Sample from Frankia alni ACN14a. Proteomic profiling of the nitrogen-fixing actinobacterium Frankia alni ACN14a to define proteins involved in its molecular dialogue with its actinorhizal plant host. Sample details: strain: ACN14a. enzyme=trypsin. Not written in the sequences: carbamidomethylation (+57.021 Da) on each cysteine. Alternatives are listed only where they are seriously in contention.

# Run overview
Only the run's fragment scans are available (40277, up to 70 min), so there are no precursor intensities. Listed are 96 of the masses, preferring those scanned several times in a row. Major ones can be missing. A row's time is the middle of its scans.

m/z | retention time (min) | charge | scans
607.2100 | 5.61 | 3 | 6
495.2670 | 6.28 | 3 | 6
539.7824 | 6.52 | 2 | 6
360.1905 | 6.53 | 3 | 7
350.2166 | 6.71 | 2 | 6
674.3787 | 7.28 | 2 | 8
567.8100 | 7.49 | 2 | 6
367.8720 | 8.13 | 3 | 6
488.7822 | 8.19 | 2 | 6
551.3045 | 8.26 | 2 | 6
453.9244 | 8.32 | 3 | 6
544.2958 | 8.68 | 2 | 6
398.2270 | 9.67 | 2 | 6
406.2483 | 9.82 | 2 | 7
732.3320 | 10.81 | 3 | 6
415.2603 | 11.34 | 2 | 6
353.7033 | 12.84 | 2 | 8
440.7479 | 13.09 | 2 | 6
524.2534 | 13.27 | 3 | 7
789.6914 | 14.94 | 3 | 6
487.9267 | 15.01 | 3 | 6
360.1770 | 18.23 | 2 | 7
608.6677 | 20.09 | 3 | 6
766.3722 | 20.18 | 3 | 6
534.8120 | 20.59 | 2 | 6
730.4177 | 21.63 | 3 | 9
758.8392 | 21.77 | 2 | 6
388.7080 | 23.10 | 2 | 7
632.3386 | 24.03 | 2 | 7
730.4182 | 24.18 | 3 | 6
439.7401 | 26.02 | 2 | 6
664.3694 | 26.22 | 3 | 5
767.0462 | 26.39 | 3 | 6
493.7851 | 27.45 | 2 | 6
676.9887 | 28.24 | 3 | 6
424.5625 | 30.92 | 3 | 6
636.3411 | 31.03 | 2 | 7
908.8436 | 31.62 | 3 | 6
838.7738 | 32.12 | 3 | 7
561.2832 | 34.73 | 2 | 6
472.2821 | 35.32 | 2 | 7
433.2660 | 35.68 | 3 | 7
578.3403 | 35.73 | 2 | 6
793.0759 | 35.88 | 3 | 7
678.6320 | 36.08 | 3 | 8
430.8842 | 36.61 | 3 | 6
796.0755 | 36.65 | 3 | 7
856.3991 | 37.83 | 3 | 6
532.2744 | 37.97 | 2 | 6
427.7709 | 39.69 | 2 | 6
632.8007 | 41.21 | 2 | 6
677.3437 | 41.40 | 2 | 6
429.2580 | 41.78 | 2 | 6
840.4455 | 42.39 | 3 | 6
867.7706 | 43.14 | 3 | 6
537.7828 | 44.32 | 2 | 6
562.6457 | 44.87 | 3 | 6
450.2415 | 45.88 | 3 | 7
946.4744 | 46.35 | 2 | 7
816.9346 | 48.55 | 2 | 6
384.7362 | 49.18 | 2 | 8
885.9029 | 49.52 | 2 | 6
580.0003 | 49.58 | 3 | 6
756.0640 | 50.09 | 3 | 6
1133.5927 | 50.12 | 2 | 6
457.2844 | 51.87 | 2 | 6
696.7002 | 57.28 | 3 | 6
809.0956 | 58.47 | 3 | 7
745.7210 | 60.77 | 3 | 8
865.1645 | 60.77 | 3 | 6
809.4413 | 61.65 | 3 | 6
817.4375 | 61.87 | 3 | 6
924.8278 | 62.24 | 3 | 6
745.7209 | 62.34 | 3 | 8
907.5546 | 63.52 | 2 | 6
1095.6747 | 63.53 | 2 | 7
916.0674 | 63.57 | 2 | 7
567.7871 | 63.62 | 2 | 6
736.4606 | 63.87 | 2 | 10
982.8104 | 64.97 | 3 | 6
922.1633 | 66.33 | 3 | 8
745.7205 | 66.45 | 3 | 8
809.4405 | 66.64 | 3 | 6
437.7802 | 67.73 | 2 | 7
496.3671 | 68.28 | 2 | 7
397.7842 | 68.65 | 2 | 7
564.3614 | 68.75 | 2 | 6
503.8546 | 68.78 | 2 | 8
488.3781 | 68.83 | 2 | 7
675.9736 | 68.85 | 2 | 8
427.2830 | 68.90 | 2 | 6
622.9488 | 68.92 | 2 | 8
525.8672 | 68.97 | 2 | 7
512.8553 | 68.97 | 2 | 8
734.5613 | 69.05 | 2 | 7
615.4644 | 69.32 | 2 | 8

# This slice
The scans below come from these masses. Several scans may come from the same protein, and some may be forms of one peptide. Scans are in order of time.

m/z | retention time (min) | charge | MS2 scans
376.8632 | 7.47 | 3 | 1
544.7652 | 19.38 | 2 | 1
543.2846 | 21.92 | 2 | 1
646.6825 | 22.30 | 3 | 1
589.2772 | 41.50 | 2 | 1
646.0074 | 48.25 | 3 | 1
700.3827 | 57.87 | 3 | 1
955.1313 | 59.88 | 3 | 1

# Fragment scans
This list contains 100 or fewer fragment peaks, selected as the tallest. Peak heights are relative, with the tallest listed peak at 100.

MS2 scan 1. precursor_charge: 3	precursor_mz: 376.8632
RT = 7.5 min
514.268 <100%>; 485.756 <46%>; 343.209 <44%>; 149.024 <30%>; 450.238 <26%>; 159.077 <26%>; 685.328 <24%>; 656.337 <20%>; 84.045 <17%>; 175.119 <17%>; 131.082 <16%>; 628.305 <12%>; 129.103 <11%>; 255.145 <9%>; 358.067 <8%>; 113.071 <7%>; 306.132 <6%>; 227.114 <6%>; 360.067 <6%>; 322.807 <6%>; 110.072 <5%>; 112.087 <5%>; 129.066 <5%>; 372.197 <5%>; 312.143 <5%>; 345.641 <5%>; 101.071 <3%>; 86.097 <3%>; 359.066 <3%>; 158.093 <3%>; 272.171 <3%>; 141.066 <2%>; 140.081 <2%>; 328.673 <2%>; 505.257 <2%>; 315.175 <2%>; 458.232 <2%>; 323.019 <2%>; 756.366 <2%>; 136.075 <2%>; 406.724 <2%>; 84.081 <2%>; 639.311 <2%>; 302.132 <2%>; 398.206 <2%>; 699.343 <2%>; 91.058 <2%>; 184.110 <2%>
Explained peaks: 175.119 -> y1, 272.171 -> y2, 343.209 -> y3, 458.232 -> y4, 656.337 -> y6, 328.673 -> y6^2, 406.724 -> y7^2, 450.238 -> y8^2, 485.756 -> y9^2, 514.268 -> y10^2, 159.077 -> b2, 158.093 -> y1-NH3, 255.145 -> y2-NH3, 639.311 -> y6-NH3, 398.206 -> y7-NH3^2, 505.257 -> y10-H2O^2, 141.066 -> b2-H2O, 131.082 -> a2, 101.071 -> internal GA-CO, 129.066 -> internal GA, 315.175 -> internal ASR, 372.197 -> internal GASR, 112.087 -> R-NH3 immonium
Proposed sequence: TGASRPTDAPR
Confidence: near certain, 99%
Other possibilities: none in contention
Protein: SSD domain-containing protein (FRAAL6779, Q0RAY7)

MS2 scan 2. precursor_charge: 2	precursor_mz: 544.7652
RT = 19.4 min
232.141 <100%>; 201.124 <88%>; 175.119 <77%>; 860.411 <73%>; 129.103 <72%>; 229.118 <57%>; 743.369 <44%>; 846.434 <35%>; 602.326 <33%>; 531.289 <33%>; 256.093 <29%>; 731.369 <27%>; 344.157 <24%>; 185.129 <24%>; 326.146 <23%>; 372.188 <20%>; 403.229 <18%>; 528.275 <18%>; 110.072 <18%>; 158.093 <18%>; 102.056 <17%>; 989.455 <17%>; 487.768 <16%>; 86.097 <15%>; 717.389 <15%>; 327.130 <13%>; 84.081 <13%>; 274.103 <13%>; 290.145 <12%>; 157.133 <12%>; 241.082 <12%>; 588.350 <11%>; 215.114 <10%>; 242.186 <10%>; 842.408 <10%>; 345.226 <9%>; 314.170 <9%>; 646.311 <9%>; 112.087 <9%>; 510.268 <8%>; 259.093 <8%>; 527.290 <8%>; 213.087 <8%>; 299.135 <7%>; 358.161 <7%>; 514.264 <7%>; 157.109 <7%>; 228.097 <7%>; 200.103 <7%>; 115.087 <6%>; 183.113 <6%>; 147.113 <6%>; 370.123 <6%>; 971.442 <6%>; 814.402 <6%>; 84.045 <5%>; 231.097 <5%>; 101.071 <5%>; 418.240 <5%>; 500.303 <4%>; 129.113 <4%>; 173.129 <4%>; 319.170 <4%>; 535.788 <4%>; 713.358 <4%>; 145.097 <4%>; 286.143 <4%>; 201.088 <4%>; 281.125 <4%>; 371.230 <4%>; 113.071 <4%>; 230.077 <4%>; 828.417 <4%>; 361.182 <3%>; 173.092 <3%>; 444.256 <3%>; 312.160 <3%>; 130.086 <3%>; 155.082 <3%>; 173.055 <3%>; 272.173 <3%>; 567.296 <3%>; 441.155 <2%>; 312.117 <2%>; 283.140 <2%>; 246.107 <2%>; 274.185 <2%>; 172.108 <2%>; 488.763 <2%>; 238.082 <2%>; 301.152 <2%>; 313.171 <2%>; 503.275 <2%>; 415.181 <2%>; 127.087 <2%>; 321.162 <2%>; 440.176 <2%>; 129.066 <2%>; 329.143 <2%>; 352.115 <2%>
Explained peaks: 175.119 -> y1, 290.145 -> y2, 403.229 -> y3, 531.289 -> y4, 602.326 -> y5, 731.369 -> y6, 860.411 -> y7, 989.455 -> y8, 229.118 -> b2, 358.161 -> b3, 157.109 -> y1-H2O, 158.093 -> y1-NH3, 514.264 -> y4-NH3, 713.358 -> y6-H2O, 842.408 -> y7-H2O, 971.442 -> y8-H2O, 201.124 -> a2, 329.143 -> internal EAQ, 84.045 -> E-H2O immonium, 86.097 -> L/I immonium, 101.071 -> Q immonium, 102.056 -> E immonium, 112.087 -> R-NH3 immonium, 129.113 -> R immonium
Proposed sequence: VEEEAQLDR
Confidence: near certain, 99%
Other possibilities: none in contention
Protein: SSD domain-containing protein (FRAAL6779, Q0RAY7)

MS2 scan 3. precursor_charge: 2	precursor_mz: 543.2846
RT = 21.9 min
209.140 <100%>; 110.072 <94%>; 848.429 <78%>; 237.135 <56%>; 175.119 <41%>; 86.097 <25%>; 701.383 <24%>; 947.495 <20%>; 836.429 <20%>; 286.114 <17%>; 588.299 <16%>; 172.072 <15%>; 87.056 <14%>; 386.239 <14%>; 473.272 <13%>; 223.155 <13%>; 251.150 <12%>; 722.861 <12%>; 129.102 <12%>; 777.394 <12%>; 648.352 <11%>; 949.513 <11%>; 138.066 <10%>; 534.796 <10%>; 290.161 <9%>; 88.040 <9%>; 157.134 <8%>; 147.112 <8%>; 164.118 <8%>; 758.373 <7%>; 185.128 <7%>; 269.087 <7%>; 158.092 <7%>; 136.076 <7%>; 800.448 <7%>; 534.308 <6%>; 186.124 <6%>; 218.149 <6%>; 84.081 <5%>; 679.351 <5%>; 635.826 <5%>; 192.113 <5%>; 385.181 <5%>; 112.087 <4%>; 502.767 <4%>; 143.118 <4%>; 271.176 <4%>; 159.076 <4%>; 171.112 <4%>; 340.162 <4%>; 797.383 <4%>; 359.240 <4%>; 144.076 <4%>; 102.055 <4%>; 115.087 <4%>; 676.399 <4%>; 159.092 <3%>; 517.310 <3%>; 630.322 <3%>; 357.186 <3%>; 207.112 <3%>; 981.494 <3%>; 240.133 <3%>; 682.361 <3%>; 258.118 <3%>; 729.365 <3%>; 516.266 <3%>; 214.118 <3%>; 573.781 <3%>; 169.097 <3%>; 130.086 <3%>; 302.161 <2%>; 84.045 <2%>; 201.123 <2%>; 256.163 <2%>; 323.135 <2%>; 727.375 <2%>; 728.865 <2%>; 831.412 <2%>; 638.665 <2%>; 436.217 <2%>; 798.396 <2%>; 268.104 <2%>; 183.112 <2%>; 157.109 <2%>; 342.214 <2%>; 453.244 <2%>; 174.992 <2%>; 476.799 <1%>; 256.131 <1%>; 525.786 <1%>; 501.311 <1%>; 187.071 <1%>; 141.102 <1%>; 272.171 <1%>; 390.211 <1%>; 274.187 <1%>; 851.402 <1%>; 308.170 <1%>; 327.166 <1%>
Explained peaks: 147.112 -> y1, 218.149 -> y2, 386.239 -> y4, 473.272 -> y5, 588.299 -> y6, 701.383 -> y7, 800.448 -> y8, 172.072 -> b2, 286.114 -> b3, 385.181 -> b4, 797.383 -> b8, 129.102 -> y1-H2O, 130.086 -> y1-NH3, 201.123 -> y2-NH3, 271.176 -> y3-H2O, 268.104 -> b3-H2O, 269.087 -> b3-NH3, 87.056 -> a1, 144.076 -> a2, 258.118 -> a3, 357.186 -> a4, 240.133 -> internal PAA, 256.131 -> internal SPA, 327.166 -> internal SPAA, 84.081 -> K-NH3 immonium, 86.097 -> L/I immonium, 88.040 -> D immonium
Proposed sequence: NGNVLDSPAAK
Confidence: near certain, 99%
Other possibilities: none in contention
Protein: SSD domain-containing protein (FRAAL6779, Q0RAY7)

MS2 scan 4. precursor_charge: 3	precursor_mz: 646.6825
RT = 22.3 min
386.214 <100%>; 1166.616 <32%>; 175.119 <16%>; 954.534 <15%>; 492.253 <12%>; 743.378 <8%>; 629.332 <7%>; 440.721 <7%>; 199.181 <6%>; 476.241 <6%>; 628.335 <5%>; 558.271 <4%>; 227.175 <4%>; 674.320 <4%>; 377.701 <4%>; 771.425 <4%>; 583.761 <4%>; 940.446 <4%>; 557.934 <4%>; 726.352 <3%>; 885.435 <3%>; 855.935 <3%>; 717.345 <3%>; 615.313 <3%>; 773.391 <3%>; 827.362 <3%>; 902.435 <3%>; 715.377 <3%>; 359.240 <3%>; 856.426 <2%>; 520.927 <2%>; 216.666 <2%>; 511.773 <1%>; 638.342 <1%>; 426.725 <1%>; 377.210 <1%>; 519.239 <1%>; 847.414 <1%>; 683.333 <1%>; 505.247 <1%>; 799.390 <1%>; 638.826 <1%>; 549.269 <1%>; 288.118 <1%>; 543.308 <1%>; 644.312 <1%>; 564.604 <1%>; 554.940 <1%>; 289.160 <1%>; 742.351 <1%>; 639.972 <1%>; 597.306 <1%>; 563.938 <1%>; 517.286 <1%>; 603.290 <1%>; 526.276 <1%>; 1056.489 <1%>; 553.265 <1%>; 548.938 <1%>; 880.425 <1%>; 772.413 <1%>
Explained peaks: 175.119 -> y1, 771.425 -> y7, 386.214 -> y7^2, 492.253 -> y9^2, 799.390 -> y15^2, 855.935 -> y16^2, 227.175 -> b2, 954.534 -> b9, 1166.616 -> b11, 377.210 -> y7-H2O^2, 377.701 -> y7-NH3^2, 726.352 -> y13-H2O^2, 847.414 -> y16-NH3^2, 199.181 -> a2, 597.306 -> internal PGSAQR
Proposed sequence: ILLGAQSRDPDPGSAQRR via the M+1 peak
Confidence: very likely, 90%
Other possibilities: none in contention
Protein: SSD domain-containing protein (FRAAL6779, Q0RAY7)

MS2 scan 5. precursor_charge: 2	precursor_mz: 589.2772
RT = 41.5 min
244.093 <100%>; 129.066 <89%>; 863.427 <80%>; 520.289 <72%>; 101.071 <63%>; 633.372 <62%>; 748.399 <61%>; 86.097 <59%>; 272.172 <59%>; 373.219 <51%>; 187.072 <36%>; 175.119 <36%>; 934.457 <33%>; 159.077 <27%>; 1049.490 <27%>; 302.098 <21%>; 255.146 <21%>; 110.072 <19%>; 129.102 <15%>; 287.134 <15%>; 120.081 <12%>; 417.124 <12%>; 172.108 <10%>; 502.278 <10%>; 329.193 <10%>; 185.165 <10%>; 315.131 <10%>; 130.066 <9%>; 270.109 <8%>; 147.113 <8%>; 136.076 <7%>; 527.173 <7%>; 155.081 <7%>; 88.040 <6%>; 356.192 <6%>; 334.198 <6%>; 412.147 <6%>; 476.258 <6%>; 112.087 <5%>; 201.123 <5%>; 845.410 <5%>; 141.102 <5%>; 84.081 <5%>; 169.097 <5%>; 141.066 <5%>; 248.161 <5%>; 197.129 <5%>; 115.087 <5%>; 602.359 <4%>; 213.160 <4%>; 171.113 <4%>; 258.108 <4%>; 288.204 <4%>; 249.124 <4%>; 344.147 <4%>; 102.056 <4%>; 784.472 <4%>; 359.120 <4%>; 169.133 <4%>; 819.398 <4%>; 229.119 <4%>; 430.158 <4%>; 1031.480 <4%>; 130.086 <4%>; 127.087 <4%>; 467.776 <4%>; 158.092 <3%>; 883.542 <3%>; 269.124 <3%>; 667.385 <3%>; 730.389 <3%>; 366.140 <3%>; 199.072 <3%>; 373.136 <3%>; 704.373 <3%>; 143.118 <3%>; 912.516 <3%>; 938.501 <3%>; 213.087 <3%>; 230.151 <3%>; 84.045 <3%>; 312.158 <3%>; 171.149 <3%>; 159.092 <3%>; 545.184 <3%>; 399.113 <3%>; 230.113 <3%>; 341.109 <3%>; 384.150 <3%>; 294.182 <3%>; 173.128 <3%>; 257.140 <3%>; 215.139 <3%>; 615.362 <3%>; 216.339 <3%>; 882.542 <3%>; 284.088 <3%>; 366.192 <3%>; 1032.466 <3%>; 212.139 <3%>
Explained peaks: 175.119 -> y1, 272.172 -> y2, 373.219 -> y3, 520.289 -> y4, 633.372 -> y5, 748.399 -> y6, 863.427 -> y7, 934.457 -> y8, 1049.490 -> y9, 129.066 -> b2, 244.093 -> b3, 315.131 -> b4, 430.158 -> b5, 545.184 -> b6, 158.092 -> y1-NH3, 255.146 -> y2-NH3, 356.192 -> y3-NH3, 502.278 -> y4-H2O, 615.362 -> y5-H2O, 730.389 -> y6-H2O, 366.192 -> y6-NH3^2, 845.410 -> y7-H2O, 1031.480 -> y9-H2O, 1032.466 -> y9-NH3, 412.147 -> b5-H2O, 527.173 -> b6-H2O, 101.071 -> a2, 287.134 -> a4, 159.077 -> internal AD-CO, 187.072 -> internal AD, 201.123 -> internal DL-CO, 229.119 -> internal DL, 249.124 -> internal FT, 258.108 -> internal ADA, 302.098 -> internal DAD, 344.147 -> internal DDL, 373.136 -> internal ADAD, 417.124 -> internal DADD, 86.097 -> L/I immonium, 88.040 -> D immonium, 112.087 -> R-NH3 immonium, 120.081 -> F immonium
Proposed sequence: GADADDLFTPR
Confidence: near certain, 99%
Other possibilities: none in contention
Protein: SSD domain-containing protein (FRAAL6779, Q0RAY7)

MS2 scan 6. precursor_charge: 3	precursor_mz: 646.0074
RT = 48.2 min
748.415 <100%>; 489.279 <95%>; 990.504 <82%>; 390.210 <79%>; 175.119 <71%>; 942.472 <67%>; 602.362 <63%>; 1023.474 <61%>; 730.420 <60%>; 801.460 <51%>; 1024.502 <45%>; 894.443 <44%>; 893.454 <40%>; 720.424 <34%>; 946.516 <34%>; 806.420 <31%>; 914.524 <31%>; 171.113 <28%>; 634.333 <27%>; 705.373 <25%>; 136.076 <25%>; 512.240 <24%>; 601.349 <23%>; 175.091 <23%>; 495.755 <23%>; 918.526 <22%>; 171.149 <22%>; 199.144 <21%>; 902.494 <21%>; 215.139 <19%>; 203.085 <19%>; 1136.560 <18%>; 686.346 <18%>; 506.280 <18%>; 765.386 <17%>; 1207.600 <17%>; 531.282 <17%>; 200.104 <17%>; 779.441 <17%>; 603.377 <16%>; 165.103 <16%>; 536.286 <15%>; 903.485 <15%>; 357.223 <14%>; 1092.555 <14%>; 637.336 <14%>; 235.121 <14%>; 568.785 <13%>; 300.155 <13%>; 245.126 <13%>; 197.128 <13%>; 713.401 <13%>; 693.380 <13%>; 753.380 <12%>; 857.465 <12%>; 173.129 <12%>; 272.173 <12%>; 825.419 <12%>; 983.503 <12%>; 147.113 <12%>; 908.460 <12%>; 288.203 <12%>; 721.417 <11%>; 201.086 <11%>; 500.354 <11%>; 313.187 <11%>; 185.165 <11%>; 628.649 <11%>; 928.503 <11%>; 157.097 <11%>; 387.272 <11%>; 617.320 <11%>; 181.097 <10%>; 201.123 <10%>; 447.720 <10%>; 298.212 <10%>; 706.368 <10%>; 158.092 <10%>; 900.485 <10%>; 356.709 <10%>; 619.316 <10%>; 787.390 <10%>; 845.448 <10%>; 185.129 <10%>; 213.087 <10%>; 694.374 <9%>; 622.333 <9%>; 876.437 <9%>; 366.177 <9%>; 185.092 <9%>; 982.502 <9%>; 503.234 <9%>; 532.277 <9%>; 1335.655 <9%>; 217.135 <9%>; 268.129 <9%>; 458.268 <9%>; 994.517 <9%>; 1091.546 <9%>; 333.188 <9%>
Explained peaks: 175.119 -> y1, 506.280 -> y4, 634.333 -> y5, 705.373 -> y6, 806.420 -> y7, 893.454 -> y8, 990.504 -> y9, 495.755 -> y9^2, 1091.546 -> y10, 1335.655 -> y12, 201.123 -> b2, 357.223 -> b3, 601.349 -> b5, 748.415 -> b6, 946.516 -> b8, 158.092 -> y1-NH3, 245.126 -> y4-NH3^2, 876.437 -> y8-NH3, 928.503 -> b8-H2O, 173.129 -> a2, 720.424 -> a6, 918.526 -> a8
Proposed sequence: SLRPFFPTPSTAQMVTR
Confidence: near certain, 99%
Other possibilities: none in contention
Protein: SSD domain-containing protein (FRAAL6779, Q0RAY7)
Probably mixed in: VEHGLTQEELAQLVGASR [z=3] - 333.188 -> y3, 366.177 -> b3, 390.210 -> y4, 489.279 -> y5, 536.286 -> b5, 602.362 -> y6, 730.420 -> y7, 765.386 -> b7, 801.460 -> y8, 1023.474 -> b9, 1136.560 -> b10, 1207.600 -> b11

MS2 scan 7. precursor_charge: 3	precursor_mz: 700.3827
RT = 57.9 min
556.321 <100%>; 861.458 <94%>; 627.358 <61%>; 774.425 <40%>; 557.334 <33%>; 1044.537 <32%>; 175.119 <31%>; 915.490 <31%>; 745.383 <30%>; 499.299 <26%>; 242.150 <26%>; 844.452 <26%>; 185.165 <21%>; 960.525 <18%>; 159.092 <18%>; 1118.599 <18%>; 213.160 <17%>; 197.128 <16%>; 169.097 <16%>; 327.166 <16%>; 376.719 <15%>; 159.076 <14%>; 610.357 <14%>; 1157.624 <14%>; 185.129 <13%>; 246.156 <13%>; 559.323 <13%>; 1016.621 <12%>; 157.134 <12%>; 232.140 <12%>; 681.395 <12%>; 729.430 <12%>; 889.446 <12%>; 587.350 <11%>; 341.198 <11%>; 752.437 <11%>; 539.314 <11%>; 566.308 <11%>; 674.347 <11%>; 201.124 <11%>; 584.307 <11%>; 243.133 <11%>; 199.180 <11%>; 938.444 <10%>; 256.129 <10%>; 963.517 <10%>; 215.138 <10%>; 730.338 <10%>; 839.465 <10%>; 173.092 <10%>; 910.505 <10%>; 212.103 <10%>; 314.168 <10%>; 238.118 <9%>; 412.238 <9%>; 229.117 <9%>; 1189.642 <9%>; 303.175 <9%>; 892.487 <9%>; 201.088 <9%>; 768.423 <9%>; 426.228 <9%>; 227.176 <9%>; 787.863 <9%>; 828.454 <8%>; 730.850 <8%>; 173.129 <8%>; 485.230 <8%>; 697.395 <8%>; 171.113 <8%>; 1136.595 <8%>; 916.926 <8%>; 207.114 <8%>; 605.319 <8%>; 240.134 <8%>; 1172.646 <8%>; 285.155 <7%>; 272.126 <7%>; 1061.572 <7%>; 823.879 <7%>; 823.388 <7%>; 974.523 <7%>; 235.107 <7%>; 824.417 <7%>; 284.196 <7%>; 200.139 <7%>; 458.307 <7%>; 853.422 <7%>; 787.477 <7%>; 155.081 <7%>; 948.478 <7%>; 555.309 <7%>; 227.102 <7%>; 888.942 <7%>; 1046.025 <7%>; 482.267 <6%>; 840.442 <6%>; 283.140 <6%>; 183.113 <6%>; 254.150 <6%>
Explained peaks: 175.119 -> y1, 232.140 -> y2, 303.175 -> y3, 499.299 -> y5, 556.321 -> y6, 627.358 -> y7, 774.425 -> y8, 861.458 -> y9, 960.525 -> y10, 1061.572 -> y11, 1118.599 -> y12, 1189.642 -> y13, 159.076 -> b2, 256.129 -> b3, 327.166 -> b4, 485.230 -> b6, 584.307 -> b7, 697.395 -> b8, 768.423 -> b9, 839.465 -> b10, 910.505 -> b11, 482.267 -> y5-NH3, 1044.537 -> y11-NH3, 238.118 -> b3-H2O, 892.487 -> b11-H2O, 963.517 -> b12-H2O, 155.081 -> internal GP, 157.134 -> internal LA-CO, 169.097 -> internal PA, 171.113 -> internal AV, 173.129 -> internal TV-CO, 183.113 -> internal TV-H2O, 185.129 -> internal LA, 185.165 -> internal VL-CO, 197.128 -> internal PV, 201.124 -> internal TV, 207.114 -> internal SF-CO, 213.160 -> internal VL, 235.107 -> internal SF, 254.150 -> internal GPV, 284.196 -> internal AVL, 285.155 -> internal AAAA
Proposed sequence: ASPASAVLAAAAGTVSFAGPVAGR
Confidence: near certain, 99%
Other possibilities: none in contention
Protein: Peptidase (Partial match) (FRAAL5781, Q0RDQ3)

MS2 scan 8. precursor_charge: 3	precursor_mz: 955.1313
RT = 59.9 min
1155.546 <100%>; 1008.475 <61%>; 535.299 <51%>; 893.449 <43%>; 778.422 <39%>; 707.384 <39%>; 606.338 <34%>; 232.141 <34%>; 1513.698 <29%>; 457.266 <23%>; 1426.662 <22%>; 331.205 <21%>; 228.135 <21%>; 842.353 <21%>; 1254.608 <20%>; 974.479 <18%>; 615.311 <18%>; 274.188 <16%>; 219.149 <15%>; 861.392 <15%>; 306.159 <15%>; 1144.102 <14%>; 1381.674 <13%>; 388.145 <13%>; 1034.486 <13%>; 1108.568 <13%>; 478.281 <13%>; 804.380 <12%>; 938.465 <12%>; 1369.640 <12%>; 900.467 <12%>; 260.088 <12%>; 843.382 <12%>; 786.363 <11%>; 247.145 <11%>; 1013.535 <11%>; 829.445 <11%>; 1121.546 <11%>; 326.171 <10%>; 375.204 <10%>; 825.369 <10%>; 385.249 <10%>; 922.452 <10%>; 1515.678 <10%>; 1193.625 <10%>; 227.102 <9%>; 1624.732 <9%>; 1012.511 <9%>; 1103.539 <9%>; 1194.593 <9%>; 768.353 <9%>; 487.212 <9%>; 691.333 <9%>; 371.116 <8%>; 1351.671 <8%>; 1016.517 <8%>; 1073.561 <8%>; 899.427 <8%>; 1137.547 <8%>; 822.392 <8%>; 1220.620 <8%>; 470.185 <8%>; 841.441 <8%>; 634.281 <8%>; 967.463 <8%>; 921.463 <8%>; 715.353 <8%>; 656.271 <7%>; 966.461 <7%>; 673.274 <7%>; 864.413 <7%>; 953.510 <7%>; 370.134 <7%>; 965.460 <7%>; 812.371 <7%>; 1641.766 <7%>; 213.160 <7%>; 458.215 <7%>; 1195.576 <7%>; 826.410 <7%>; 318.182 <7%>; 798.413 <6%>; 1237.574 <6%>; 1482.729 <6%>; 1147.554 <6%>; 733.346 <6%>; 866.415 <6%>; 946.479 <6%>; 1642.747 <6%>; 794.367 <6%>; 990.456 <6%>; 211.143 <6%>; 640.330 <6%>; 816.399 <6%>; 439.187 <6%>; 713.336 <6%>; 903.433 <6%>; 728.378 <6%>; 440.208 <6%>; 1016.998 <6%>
Explained peaks: 232.141 -> y2, 331.205 -> y3, 478.281 -> y4, 535.299 -> y5, 606.338 -> y6, 707.384 -> y7, 778.422 -> y8, 893.449 -> y9, 1008.475 -> y10, 1155.546 -> y11, 1254.608 -> y12, 1369.640 -> y13, 1426.662 -> y14, 1513.698 -> y15, 1641.766 -> y16, 804.380 -> b9, 861.392 -> b10, 974.479 -> b11, 1121.546 -> b12, 1220.620 -> b13, 1624.732 -> y16-NH3, 812.371 -> y16-H2O^2, 673.274 -> b8-H2O, 786.363 -> b9-H2O, 843.382 -> b10-H2O, 1103.539 -> b12-H2O, 946.479 -> a11, 219.149 -> internal FV-CO, 228.135 -> internal VQ, 247.145 -> internal FV, 260.088 -> internal SGD, 318.182 -> internal GIF, 375.204 -> internal FVQ, 388.145 -> internal QSGD
Proposed sequence: ASTGSASELGIFVQSGDVFDDATAGFVGR via the M+2 peak
Confidence: near certain, 98%
Other possibilities: none in contention
Protein: SSD domain-containing protein (FRAAL6779, Q0RAY7)

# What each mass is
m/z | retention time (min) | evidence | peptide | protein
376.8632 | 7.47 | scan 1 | TGASRPTDAPR | SSD domain-containing protein (Q0RAY7)
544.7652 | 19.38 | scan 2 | VEEEAQLDR | SSD domain-containing protein (Q0RAY7)
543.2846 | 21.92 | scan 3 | NGNVLDSPAAK | SSD domain-containing protein (Q0RAY7)
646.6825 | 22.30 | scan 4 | ILLGAQSRDPDPGSAQRR via the M+1 peak | SSD domain-containing protein (Q0RAY7)
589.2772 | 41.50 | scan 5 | GADADDLFTPR | SSD domain-containing protein (Q0RAY7)
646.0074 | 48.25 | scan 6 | SLRPFFPTPSTAQMVTR | SSD domain-containing protein (Q0RAY7)
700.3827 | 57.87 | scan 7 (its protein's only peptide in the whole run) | ASPASAVLAAAAGTVSFAGPVAGR | Peptidase (Partial match) (Q0RDQ3) (rests on one peptide)
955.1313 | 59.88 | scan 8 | ASTGSASELGIFVQSGDVFDDATAGFVGR via the M+2 peak | SSD domain-containing protein (Q0RAY7)

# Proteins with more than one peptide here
- Scans 1, 2, 3, 4, 5, 6 and 8: 7 peptides of SSD domain-containing protein (FRAAL6779, Q0RAY7). These scans cover residues 95-105, 144-172, 213-229, 355-363, 507-535 and 843-853 of its 894 residues.